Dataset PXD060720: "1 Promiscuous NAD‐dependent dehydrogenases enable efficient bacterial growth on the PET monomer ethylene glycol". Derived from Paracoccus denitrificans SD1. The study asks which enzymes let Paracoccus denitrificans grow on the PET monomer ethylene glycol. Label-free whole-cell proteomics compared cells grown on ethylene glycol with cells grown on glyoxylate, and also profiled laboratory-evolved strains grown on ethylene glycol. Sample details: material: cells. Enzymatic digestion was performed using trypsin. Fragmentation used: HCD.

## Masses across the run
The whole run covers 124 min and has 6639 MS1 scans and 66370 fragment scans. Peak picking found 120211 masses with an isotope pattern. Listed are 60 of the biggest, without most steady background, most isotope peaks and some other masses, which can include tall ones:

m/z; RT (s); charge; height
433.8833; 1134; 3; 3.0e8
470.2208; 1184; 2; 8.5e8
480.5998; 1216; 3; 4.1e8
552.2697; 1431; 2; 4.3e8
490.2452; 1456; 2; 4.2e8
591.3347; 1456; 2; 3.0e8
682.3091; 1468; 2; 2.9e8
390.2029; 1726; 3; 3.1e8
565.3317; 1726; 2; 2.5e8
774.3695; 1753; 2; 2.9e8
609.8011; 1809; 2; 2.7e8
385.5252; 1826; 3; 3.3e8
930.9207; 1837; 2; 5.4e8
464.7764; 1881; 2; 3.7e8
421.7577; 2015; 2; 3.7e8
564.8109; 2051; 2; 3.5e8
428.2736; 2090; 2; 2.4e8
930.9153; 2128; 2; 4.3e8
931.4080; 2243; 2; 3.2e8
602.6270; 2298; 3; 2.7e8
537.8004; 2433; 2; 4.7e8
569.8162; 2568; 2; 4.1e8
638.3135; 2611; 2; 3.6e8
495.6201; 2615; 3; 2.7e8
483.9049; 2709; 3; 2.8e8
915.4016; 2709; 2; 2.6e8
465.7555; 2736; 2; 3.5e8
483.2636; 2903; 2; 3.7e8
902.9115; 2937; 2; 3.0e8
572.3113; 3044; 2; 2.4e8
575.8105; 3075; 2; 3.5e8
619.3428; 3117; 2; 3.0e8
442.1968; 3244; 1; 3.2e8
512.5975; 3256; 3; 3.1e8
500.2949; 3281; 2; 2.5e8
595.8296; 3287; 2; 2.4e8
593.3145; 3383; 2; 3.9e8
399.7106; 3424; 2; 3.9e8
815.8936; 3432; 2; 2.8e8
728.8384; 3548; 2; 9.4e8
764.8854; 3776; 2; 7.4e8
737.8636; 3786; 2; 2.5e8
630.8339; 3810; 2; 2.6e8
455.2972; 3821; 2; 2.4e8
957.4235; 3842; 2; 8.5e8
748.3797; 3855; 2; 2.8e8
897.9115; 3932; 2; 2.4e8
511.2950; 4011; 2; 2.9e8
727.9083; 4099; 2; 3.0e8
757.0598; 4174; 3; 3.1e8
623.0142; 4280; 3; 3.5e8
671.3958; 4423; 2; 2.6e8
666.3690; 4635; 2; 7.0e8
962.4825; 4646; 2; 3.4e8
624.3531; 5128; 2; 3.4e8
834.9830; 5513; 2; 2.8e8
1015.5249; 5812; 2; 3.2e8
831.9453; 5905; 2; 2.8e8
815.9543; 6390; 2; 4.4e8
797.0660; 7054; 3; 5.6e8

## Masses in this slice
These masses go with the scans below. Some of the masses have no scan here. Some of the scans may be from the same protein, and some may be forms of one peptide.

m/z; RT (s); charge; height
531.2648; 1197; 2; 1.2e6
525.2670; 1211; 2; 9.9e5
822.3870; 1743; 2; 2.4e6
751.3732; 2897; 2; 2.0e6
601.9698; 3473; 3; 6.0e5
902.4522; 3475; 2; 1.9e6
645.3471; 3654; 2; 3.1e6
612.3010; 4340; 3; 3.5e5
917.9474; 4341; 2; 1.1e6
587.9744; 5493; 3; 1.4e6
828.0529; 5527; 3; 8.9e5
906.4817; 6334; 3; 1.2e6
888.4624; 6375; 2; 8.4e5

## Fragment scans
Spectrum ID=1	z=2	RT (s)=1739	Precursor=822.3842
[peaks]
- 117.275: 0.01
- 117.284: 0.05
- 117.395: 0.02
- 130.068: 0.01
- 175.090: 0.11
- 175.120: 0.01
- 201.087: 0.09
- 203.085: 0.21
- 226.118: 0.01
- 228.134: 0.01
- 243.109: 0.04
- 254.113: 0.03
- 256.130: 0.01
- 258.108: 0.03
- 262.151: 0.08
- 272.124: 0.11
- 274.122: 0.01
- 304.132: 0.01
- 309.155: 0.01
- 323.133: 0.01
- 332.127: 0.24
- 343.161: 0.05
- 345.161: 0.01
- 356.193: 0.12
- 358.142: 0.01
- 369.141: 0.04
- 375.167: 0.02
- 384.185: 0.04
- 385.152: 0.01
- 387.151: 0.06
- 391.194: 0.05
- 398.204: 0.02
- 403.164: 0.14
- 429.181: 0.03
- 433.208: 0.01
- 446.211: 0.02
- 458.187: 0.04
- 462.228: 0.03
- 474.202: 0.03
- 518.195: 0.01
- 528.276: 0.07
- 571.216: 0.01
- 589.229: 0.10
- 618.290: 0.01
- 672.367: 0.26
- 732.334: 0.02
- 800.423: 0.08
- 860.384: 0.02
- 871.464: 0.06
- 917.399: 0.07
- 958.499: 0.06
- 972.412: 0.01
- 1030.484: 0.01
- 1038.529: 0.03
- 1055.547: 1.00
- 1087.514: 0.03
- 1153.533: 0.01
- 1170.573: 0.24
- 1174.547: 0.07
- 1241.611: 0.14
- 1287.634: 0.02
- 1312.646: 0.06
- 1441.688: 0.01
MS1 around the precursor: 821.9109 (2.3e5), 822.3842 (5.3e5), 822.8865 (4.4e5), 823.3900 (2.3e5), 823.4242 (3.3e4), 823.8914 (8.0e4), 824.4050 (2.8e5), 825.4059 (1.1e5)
Matches: {"MAEAADPSAQPLAESR": "99%"}
From: LicD family protein (Pden_5030, A1BC46)
Marked peaks: 175.090 a2+, 175.120 y1+, 201.087 AE internal, 203.085 b2+, 226.118 QP internal, 254.113 AEA-H2O internal, 256.130 PSA internal, 258.108 AAD internal, 262.151 y2+, 272.124 AEA internal, 304.132 a3+, 332.127 b3+, 343.161 AEAA internal, 375.167 a4+, 384.185 PSAQ internal, 385.152 b4-H2O+, 387.151 EAAD internal, 391.194 y3+, 403.164 b4+, 462.228 y4+, 474.202 b5+, 528.276 y10++, 571.216 b6-H2O+, 589.229 b6+, 672.367 y6+, 800.423 y7+, 871.464 y8+, 958.499 y9+, 972.412 b10+, 1038.529 y10-NH3+, 1055.547 y10+, 1170.573 y11+, 1241.611 y12+, 1312.646 y13+, 1441.688 y14+

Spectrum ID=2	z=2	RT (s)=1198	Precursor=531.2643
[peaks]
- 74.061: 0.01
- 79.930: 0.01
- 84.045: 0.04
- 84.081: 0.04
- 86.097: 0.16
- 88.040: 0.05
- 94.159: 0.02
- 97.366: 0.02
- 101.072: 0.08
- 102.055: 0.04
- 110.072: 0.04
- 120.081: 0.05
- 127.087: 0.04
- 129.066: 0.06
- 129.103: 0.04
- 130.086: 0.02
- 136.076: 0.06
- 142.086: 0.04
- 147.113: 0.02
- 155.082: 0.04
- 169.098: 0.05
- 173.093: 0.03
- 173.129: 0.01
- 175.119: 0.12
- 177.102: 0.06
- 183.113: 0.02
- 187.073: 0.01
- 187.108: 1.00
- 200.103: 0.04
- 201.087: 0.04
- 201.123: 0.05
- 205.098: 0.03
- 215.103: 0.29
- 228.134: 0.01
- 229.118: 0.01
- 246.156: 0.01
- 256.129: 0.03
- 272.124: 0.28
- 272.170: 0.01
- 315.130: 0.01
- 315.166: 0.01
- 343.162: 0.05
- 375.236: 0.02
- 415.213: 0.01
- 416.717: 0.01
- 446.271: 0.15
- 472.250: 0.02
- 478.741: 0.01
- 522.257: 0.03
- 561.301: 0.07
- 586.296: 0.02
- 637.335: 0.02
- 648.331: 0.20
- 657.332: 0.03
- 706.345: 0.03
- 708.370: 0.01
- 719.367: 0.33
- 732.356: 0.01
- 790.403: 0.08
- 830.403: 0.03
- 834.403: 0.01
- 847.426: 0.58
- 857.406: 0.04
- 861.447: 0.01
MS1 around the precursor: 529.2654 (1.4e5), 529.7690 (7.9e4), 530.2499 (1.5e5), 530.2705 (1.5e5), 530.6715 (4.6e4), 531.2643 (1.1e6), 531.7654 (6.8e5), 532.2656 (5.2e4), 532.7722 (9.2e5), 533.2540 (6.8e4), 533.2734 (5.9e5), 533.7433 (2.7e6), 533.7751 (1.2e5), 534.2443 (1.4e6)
Matches: {"DVGAASDASLR": "99%"}
From: Cell division ATP-binding protein FtsE (Pden_4306, A1BA26)
Marked peaks: 86.097 imm L/I, 88.040 a1+, 101.072 GA-CO internal, 129.066 GA internal, 173.129 SL-CO internal, 175.119 y1+, 183.113 SL-H2O internal, 187.073 DA internal, 187.108 a2+, 200.103 GAA internal, 201.123 SL internal, 215.103 b2+, 228.134 VGA internal, 272.124 b3+, 315.166 a4+, 343.162 b4+, 375.236 y3+, 415.213 y9-H2O++, 446.271 y4+, 522.257 prec-H2O++, 561.301 y5+, 648.331 y6+, 719.367 y7+, 790.403 y8+, 830.403 y9-NH3+, 847.426 y9+

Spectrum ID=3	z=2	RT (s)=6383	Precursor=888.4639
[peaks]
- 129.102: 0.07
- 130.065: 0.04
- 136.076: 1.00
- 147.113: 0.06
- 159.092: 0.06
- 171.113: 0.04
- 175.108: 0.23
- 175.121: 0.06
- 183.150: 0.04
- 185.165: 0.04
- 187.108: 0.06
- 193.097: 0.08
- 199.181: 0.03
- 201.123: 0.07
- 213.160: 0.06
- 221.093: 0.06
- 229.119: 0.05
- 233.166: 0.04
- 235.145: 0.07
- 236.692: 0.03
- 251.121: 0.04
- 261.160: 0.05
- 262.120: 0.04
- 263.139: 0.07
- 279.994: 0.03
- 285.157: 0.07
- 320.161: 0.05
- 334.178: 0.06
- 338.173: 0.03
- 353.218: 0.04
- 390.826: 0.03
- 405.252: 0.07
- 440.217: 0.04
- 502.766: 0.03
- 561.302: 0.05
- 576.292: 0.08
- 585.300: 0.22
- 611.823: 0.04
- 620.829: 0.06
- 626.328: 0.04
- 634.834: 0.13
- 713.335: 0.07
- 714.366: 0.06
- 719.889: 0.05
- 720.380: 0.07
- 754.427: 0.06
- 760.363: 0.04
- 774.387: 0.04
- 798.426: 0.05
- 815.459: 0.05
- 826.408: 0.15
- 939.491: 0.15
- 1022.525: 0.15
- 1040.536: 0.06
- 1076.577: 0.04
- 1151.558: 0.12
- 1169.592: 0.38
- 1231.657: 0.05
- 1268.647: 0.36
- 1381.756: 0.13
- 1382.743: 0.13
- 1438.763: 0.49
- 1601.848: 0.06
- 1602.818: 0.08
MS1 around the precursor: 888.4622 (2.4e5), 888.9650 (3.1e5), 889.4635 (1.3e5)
Matches: {"FLEEHGLLTEVLGYVG": "99%"}
From: Cell division ATP-binding protein FtsE (Pden_4306, A1BA26)
Marked peaks: 136.076 imm Y, 171.113 GL internal, 175.108 y2+, 185.165 VL-CO internal, 193.097 GY-CO internal, 201.123 EV-CO internal, 213.160 VL internal, 221.093 GY internal, 229.119 EV internal, 233.166 a2+, 235.145 YV-CO internal, 261.160 b2+, 263.139 YV internal, 320.161 y3-H2O+, 334.178 LGY internal, 338.173 y3+, 576.292 b10-H2O++, 585.300 b10++, 634.834 b11++, 713.335 b6+, 719.889 b13++, 826.408 b7+, 939.491 b8+, 1022.525 b9-H2O+, 1040.536 b9+, 1151.558 b10-H2O+, 1169.592 b10+, 1268.647 b11+, 1381.756 b12+, 1438.763 b13+, 1601.848 b14+

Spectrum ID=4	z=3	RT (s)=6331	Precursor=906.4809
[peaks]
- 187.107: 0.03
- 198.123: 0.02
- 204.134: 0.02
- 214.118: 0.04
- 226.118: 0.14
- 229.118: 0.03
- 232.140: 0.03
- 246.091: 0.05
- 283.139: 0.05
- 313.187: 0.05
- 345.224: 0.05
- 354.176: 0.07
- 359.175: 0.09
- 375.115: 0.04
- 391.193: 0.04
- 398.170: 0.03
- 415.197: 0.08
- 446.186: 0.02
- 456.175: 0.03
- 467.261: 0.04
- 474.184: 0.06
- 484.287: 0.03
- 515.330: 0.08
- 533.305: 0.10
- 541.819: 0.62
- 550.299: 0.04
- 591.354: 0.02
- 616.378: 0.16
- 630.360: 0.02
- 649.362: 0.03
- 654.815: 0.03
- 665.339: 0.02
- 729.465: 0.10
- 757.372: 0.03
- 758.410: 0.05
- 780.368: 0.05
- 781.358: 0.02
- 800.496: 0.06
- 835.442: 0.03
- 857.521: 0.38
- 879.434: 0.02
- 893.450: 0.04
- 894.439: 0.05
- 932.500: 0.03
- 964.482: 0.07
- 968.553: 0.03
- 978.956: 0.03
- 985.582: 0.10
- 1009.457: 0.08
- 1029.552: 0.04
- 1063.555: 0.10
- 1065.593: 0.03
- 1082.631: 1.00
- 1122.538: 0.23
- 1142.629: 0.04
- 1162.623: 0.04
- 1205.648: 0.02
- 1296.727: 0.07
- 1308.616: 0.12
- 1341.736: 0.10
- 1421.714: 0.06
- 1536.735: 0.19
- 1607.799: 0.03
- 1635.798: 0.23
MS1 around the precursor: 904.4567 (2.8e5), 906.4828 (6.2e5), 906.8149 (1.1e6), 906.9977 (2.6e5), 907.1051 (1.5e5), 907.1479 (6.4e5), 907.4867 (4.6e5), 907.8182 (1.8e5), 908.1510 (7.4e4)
Matches: {"GDSDVVALHDIWLDVPQGAITGIIGR": "99%"}
From: Cell division ATP-binding protein FtsE (Pden_4306, A1BA26)
Marked peaks: 198.123 PQ-CO internal, 226.118 PQ internal, 229.118 DI internal, 232.140 y2+, 283.139 PQG internal, 345.224 y3+, 354.176 PQGA internal, 375.115 b4+, 415.197 DIW internal, 446.186 a5+, 456.175 b5-H2O+, 467.261 PQGAI internal, 474.184 b5+, 484.287 y10-H2O++, 515.330 y5+, 533.305 y11-NH3++, 541.819 y11++, 591.354 y12++, 616.378 y6+, 654.815 b12++, 729.465 y7+, 757.372 b8+, 800.496 y8+, 857.521 y9+, 894.439 b9+, 968.553 y10-NH3+, 985.582 y10+, 1009.457 b10+, 1082.631 y11+, 1122.538 b11+, 1296.727 y13+, 1308.616 b12+, 1421.714 b13+, 1536.735 b14+, 1607.799 a15+, 1635.798 b15+

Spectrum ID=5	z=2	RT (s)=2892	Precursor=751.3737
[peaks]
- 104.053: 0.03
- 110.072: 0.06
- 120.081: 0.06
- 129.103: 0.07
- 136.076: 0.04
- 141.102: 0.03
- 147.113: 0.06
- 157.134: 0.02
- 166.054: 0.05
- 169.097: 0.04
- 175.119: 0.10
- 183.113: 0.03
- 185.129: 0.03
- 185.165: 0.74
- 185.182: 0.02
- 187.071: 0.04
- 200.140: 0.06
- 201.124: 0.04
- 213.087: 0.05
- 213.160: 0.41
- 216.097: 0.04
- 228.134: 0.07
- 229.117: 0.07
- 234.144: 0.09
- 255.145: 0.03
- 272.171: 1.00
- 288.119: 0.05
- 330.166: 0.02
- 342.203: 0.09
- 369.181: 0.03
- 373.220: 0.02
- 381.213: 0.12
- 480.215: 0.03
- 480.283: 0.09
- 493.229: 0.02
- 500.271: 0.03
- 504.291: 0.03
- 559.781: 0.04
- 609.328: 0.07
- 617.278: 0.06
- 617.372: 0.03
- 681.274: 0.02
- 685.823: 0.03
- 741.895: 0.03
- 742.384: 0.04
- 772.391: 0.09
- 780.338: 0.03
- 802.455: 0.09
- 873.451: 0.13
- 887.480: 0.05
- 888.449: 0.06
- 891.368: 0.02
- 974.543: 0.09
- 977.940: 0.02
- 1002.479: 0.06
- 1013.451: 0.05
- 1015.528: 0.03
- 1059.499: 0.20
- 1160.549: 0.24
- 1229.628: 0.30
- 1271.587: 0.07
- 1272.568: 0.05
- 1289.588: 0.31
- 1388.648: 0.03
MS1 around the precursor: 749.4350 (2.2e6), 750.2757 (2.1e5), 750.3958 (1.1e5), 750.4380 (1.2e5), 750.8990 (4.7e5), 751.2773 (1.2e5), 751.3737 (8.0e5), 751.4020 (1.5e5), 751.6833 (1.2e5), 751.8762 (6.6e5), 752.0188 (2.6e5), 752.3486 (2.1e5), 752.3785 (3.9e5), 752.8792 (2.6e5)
Matches: {"IVETGETYEVFSK": "99%"}
From: Cell division ATP-binding protein FtsE (Pden_4306, A1BA26)
Marked peaks: 120.081 imm F, 129.103 y1-H2O+, 136.076 imm Y, 147.113 y1+, 185.165 a2+, 187.071 GE internal, 201.124 VE-CO internal, 213.160 b2+, 229.117 VE internal, 234.144 y2+, 288.119 ETG internal, 330.166 VET internal, 342.203 b3+, 381.213 y3+, 480.283 y4+, 493.229 y8-NH3++, 500.271 b5+, 609.328 y5+, 685.823 y12-H2O++, 772.391 y6+, 1002.479 y8+, 1059.499 y9+, 1160.549 y10+, 1271.587 y11-H2O+, 1272.568 y11-NH3+, 1289.588 y11+, 1388.648 y12+

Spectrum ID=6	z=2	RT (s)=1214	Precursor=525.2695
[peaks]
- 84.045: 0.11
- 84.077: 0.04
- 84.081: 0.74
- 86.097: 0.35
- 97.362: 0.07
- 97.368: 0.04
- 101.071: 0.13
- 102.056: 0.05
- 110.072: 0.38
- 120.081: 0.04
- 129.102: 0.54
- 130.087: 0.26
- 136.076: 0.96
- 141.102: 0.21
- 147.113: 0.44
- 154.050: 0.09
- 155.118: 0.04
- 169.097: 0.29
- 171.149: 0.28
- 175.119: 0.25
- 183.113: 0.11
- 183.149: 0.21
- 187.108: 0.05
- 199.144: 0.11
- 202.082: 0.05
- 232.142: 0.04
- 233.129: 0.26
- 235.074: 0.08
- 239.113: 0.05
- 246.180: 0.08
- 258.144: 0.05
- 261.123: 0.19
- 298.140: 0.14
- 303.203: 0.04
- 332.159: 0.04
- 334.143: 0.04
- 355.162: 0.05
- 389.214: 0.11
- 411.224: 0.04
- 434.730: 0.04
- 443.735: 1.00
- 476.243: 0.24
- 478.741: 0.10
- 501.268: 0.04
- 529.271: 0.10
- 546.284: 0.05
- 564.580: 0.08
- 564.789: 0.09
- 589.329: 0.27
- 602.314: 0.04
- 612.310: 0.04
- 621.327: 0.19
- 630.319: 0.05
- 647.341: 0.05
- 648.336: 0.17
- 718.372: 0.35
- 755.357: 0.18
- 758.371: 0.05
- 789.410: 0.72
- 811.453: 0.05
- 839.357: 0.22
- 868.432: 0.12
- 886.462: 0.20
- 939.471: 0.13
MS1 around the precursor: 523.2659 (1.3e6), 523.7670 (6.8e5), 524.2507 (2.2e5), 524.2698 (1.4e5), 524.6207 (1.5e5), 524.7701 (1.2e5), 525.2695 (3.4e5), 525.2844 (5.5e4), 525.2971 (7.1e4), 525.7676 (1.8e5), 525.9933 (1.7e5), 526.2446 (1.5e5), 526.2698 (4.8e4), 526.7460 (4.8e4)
Matches: {"YPAELSGGQK": "90%"}
From: Cell division ATP-binding protein FtsE (Pden_4306, A1BA26)
Marked peaks: 84.045 imm E-H2O, 84.081 imm K-NH3, 86.097 imm L/I, 101.071 imm Q, 102.056 imm E, 129.102 y1-H2O+, 130.087 y1-NH3+, 136.076 imm Y, 141.102 PA-CO internal, 147.113 y1+, 169.097 PA internal, 202.082 SGG internal, 233.129 a2+, 258.144 y2-NH3+, 261.123 b2+, 298.140 PAE internal, 332.159 b3+, 389.214 y4+, 411.224 PAEL internal, 434.730 y9-H2O++, 443.735 y9++, 476.243 y5+, 589.329 y6+, 718.372 y7+, 789.410 y8+, 886.462 y9+

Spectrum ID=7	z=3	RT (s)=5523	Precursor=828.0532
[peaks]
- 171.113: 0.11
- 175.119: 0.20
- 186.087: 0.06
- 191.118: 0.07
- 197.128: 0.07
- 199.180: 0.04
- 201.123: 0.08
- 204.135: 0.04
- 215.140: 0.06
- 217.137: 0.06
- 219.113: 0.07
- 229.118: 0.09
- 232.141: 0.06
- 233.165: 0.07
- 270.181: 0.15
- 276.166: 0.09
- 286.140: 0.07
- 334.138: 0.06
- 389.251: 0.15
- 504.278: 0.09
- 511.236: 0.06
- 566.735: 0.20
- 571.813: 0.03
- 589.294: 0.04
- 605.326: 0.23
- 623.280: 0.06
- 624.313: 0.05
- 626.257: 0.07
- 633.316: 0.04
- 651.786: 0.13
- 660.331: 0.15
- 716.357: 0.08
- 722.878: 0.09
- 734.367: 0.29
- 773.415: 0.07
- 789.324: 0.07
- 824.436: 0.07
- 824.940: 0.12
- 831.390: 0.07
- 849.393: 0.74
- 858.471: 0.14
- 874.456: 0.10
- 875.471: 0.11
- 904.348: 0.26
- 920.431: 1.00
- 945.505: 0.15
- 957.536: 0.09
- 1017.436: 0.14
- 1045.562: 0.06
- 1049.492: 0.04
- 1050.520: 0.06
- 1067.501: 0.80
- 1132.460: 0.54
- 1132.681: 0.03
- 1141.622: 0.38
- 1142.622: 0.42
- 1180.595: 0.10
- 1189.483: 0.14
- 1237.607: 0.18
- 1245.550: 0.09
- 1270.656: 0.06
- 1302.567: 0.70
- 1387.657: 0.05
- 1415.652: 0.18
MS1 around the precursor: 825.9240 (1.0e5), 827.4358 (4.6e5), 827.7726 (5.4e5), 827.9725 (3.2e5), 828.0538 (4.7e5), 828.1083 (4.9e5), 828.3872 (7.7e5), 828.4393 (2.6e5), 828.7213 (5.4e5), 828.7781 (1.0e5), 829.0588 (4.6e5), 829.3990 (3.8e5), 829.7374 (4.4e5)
Matches: {"MLEHDYDIDLGLFADETDLTR": "99%"}
From: LicD family protein (Pden_5030, A1BC46)
Marked peaks: 175.119 y1+, 191.118 FA-CO internal, 197.128 LT-H2O internal, 201.123 DI-CO internal, 215.140 LT internal, 217.137 a2+, 219.113 FA internal, 229.118 DI internal, 276.166 y2+, 286.140 DLG internal, 334.138 FAD internal, 389.251 y3+, 504.278 y4+, 511.236 b4+, 566.735 b9++, 605.326 y5+, 623.280 b10++, 626.257 b5+, 651.786 b11++, 716.357 y6-H2O+, 734.367 y6+, 789.324 b6+, 831.390 y7-H2O+, 849.393 y7+, 904.348 b7+, 920.431 y8+, 1017.436 b8+, 1049.492 y9-H2O+, 1067.501 y9+, 1132.460 b9+, 1180.595 y10+, 1237.607 y11+, 1245.550 b10+, 1302.567 b11+, 1387.657 a12+, 1415.652 b12+
Another precursor seems to contribute: GLVAGDVITEAGQQPVATLADLEGR, 3+, precursor 827.44. Ions: 171.113 b2+, 232.141 y2+, 270.181 b3+, 589.294 y5+, 660.331 y6+, 773.415 y7+, 945.505 y9+, 1141.622 y11+

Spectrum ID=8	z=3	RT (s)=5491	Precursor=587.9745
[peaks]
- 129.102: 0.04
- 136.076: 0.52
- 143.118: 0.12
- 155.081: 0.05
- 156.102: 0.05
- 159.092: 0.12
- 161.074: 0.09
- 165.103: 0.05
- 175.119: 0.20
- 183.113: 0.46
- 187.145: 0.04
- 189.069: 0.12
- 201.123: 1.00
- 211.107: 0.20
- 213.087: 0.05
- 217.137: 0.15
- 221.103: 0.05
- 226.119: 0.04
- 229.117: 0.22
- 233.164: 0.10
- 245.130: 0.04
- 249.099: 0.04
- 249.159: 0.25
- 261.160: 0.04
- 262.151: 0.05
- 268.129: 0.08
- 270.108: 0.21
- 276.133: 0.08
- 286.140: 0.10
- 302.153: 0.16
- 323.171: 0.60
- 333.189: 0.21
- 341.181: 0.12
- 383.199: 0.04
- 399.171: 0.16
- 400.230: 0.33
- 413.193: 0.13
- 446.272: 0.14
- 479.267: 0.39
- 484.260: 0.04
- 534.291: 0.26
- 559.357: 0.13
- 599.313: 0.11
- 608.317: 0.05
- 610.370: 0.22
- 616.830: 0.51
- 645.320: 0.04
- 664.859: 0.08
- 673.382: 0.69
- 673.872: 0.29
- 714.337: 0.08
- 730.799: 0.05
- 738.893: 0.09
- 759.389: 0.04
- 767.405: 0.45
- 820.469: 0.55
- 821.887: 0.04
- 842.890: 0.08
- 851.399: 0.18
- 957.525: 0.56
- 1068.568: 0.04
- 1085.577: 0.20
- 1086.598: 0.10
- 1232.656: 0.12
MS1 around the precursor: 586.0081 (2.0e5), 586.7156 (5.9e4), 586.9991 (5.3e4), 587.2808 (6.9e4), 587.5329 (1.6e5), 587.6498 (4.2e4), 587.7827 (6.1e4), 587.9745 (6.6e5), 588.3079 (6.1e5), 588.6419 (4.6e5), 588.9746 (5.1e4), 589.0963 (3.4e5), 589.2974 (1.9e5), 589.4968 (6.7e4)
Matches: {"EVGMIFQHFNLLASR": "99%"}
From: Cell division ATP-binding protein FtsE (Pden_4306, A1BA26)
Marked peaks: 161.074 GM-CO internal, 175.119 y1+, 189.069 GM internal, 201.123 a2+, 211.107 b2-H2O+, 217.137 MI-CO internal, 229.117 b2+, 233.164 IF-CO internal, 245.130 MI internal, 261.160 IF internal, 262.151 y2+, 268.129 b3-H2O+, 276.133 FQ internal, 286.140 b3+, 302.153 GMI internal, 333.189 y3+, 399.171 b4-H2O+, 413.193 FQH internal, 446.272 y4+, 479.267 y8++, 534.291 y9-H2O++, 559.357 y5+, 608.317 y10-NH3++, 616.830 y10++, 664.859 y11-NH3++, 738.893 y12++, 767.405 y13++, 820.469 y7+, 957.525 y8+, 1068.568 y9-NH3+, 1085.577 y9+, 1232.656 y10+

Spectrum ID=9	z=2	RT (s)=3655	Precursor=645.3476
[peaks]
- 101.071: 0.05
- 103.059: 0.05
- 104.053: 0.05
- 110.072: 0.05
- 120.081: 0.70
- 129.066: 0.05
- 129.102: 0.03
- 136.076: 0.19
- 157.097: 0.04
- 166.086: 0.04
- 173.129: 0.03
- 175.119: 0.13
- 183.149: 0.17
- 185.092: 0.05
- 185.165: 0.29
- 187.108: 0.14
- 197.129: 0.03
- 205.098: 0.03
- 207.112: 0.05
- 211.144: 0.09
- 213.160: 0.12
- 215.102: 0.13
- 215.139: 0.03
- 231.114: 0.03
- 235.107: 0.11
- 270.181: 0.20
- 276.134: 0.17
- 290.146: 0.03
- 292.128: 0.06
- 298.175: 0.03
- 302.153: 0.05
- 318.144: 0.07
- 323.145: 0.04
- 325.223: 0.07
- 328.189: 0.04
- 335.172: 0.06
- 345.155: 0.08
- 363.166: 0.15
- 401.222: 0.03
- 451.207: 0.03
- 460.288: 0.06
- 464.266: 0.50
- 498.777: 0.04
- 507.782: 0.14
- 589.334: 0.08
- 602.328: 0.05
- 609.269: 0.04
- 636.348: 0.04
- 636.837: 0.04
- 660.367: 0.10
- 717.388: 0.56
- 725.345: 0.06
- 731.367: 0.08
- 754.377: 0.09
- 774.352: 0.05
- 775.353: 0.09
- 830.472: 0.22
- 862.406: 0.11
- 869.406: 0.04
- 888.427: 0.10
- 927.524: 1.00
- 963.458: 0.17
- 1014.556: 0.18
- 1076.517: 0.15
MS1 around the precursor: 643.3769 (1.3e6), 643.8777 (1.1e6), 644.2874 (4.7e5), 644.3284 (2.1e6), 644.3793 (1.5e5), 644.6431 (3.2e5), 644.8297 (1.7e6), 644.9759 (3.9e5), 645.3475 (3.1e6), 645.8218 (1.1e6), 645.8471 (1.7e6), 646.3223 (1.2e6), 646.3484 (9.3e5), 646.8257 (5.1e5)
Matches: {"AGFSPLGAETALR": "99%"}
From: LicD family protein (Pden_5030, A1BC46)
Marked peaks: 101.071 a2+, 120.081 imm F, 129.066 b2+, 157.097 SP-CO internal, 175.119 y1+, 183.149 PL-CO internal, 185.092 SP internal, 205.098 GF internal, 207.112 FS-CO internal, 211.144 PL internal, 235.107 FS internal, 276.134 b3+, 292.128 GFS internal, 298.175 SPL internal, 335.172 a4+, 345.155 b4-H2O+, 363.166 b4+, 460.288 y4+, 464.266 y9++, 498.777 y10-H2O++, 507.782 y10++, 589.334 y5+, 636.837 prec-NH3++, 660.367 y6+, 717.388 y7+, 830.472 y8+, 927.524 y9+, 1014.556 y10+
Another precursor seems to contribute: DVLTMEQALDR, 2+, precursor 645.82. Ions: 215.102 b2+, 290.146 y2+, 328.189 b3+, 602.328 y5+, 731.367 y6+, 862.406 y7+, 963.458 y8+

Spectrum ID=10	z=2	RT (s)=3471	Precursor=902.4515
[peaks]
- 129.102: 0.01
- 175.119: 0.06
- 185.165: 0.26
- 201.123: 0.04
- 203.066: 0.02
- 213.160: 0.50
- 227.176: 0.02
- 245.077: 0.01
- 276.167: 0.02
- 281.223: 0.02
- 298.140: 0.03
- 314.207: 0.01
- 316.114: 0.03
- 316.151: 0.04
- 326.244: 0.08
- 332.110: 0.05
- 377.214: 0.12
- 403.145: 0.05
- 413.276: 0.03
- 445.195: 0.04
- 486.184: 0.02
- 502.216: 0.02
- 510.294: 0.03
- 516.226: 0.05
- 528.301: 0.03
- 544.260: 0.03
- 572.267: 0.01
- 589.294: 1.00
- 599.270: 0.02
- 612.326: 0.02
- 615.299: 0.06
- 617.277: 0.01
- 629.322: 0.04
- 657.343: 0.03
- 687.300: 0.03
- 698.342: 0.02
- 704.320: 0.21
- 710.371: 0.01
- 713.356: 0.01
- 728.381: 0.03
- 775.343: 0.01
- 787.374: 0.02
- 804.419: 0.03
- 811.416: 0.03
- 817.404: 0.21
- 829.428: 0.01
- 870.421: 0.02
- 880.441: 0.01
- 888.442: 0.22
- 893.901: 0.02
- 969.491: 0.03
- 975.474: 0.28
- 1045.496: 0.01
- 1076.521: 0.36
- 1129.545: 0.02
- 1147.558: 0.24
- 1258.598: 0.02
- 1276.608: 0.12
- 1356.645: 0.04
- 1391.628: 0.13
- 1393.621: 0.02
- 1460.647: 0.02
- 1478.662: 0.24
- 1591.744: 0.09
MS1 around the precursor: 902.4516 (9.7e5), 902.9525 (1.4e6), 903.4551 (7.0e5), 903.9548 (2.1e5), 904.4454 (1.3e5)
Matches: {"VLLSDEATSALDPDTTR": "99%"}
From: Cell division ATP-binding protein FtsE (Pden_4306, A1BA26)
Marked peaks: 175.119 y1+, 185.165 a2+, 201.123 LS internal, 203.066 SD internal, 213.160 b2+, 227.176 LL internal, 245.077 DE internal, 276.167 y2+, 298.140 LSD-H2O internal, 314.207 LLS internal, 316.114 DEA internal, 316.151 LSD internal, 326.244 b3+, 332.110 SDE internal, 377.214 y3+, 403.145 SDEA internal, 413.276 b4+, 445.195 LSDE internal, 510.294 b5-H2O+, 528.301 b5+, 572.267 y5-NH3+, 589.294 y5+, 657.343 b6+, 687.300 y6-NH3+, 704.320 y6+, 710.371 b7-H2O+, 728.381 b7+, 787.374 y15-H2O++, 811.416 b8-H2O+, 817.404 y7+, 829.428 b8+, 888.442 y8+, 969.491 b10-H2O+, 975.474 y9+, 1076.521 y10+, 1129.545 y11-H2O+, 1147.558 y11+, 1258.598 y12-H2O+, 1276.608 y12+, 1391.628 y13+, 1460.647 y14-H2O+, 1478.662 y14+, 1591.744 y15+

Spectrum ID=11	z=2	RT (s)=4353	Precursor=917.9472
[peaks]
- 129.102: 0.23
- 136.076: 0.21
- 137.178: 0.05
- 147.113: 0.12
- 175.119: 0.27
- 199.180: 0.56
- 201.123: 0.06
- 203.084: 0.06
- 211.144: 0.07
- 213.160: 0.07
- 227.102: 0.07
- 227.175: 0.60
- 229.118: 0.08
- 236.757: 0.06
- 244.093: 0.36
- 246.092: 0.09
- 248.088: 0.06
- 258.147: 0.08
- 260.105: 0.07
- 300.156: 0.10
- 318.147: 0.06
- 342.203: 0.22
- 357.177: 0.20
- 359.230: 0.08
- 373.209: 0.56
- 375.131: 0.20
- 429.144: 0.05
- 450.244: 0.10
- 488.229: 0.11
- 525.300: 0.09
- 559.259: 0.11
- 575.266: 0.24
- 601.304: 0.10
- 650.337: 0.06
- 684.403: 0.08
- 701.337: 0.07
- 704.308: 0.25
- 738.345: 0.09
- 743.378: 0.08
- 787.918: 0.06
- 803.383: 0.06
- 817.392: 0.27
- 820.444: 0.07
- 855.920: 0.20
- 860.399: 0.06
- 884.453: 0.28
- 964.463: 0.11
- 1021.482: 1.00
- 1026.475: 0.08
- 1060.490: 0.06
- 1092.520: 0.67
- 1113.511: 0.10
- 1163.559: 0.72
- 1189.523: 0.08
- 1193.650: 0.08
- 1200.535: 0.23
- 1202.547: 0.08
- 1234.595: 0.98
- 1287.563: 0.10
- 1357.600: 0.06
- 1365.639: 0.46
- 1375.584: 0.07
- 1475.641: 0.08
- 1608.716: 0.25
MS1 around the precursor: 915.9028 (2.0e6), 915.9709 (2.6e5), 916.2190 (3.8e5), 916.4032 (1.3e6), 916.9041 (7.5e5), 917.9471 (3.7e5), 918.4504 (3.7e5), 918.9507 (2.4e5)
Matches: {"LLDQMAAAGFIESDPEK": "99%"}
From: LicD family protein (Pden_5030, A1BC46)
Marked peaks: 129.102 y1-H2O+, 147.113 y1+, 199.180 a2+, 201.123 LD-CO internal, 203.084 MA internal, 227.102 PE internal, 227.175 b2+, 229.118 LD internal, 244.093 DQ internal, 258.147 y2-H2O+, 260.105 QM internal, 342.203 b3+, 357.177 LDQ internal, 373.209 y3+, 375.131 DQM internal, 488.229 y4+, 575.266 y5+, 601.304 b5+, 704.308 y6+, 738.345 y14-H2O++, 743.378 b7+, 817.392 y7+, 964.463 y8+, 1021.482 y9+, 1092.520 y10+, 1163.559 y11+, 1234.595 y12+, 1365.639 y13+, 1608.716 y15+

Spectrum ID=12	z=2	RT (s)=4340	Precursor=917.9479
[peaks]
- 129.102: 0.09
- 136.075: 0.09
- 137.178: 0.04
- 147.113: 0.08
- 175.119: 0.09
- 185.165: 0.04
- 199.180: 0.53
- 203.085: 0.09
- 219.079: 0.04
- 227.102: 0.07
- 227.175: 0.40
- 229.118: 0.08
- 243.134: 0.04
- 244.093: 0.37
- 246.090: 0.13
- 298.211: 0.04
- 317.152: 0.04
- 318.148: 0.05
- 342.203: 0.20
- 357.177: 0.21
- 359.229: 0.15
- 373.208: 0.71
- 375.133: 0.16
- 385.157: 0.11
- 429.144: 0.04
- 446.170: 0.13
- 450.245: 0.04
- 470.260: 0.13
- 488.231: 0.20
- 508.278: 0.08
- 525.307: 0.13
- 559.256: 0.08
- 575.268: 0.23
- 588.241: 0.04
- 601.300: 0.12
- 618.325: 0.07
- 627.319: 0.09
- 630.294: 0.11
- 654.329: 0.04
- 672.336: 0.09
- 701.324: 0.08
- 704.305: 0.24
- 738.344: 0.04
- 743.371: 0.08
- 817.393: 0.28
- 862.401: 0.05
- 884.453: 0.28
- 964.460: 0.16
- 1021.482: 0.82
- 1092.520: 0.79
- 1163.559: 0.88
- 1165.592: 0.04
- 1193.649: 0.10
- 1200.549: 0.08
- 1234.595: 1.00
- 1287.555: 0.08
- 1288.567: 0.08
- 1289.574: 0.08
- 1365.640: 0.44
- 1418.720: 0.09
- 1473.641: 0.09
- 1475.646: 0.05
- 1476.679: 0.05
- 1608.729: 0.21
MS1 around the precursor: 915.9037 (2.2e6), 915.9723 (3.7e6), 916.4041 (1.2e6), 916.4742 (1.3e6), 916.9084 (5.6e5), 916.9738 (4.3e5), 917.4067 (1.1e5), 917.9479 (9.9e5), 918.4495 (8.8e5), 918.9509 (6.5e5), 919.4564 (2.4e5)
Same precursor as scan 11 and at about the same time. Recurring here: scan 11's y7+, y8+, y9+, y10+, y11+, y12+, y13+ and y15+.
Matches: {"LLDQMAAAGFIESDPEK": "99%"}
From: LicD family protein (Pden_5030, A1BC46)
Marked peaks: 129.102 y1-H2O+, 147.113 y1+, 199.180 a2+, 203.085 MA internal, 227.102 PE internal, 227.175 b2+, 229.118 LD internal, 243.134 IE internal, 244.093 DQ internal, 342.203 b3+, 357.177 LDQ internal, 373.208 y3+, 375.133 DQM internal, 446.170 DQMA internal, 470.260 b4+, 488.231 y4+, 575.268 y5+, 601.300 b5+, 654.329 b6-H2O+, 672.336 b6+, 704.305 y6+, 738.344 y14-H2O++, 743.371 b7+, 817.393 y7+, 964.460 y8+, 1021.482 y9+, 1092.520 y10+, 1163.559 y11+, 1234.595 y12+, 1365.640 y13+, 1476.679 y14-NH3+, 1608.729 y15+

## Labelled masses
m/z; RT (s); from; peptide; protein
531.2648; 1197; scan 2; DVGAASDASLR; Cell division ATP-binding protein FtsE (A1BA26)
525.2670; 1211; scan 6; YPAELSGGQK; Cell division ATP-binding protein FtsE (A1BA26)
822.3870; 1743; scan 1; MAEAADPSAQPLAESR; LicD family protein (A1BC46)
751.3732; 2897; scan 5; IVETGETYEVFSK; Cell division ATP-binding protein FtsE (A1BA26)
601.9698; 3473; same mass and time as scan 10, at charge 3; VLLSDEATSALDPDTTR; Cell division ATP-binding protein FtsE (A1BA26)
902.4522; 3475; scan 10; VLLSDEATSALDPDTTR; Cell division ATP-binding protein FtsE (A1BA26)
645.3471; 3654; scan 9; AGFSPLGAETALR; LicD family protein (A1BC46)
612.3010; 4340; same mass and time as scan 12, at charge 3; LLDQMAAAGFIESDPEK; LicD family protein (A1BC46)
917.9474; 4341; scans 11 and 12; LLDQMAAAGFIESDPEK; LicD family protein (A1BC46)
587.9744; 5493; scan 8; EVGMIFQHFNLLASR; Cell division ATP-binding protein FtsE (A1BA26)
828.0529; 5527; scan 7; MLEHDYDIDLGLFADETDLTR; LicD family protein (A1BC46)
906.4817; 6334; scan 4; GDSDVVALHDIWLDVPQGAITGIIGR; Cell division ATP-binding protein FtsE (A1BA26)
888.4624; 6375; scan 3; FLEEHGLLTEVLGYVG; Cell division ATP-binding protein FtsE (A1BA26)

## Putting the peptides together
- Scans 1, 7, 9, 11 and 12: 4 peptides of LicD family protein (Pden_5030, A1BC46). These scans cover residues 155-170, 180-192, 221-241 and 389-405 of its 424 residues.
- Scans 2, 3, 4, 5, 6, 8 and 10: 7 peptides of Cell division ATP-binding protein FtsE (Pden_4306, A1BA26). These scans cover residues 48-73, 102-112, 117-131, 171-180, 195-211, 253-265 and 362-377 of its 377 residues.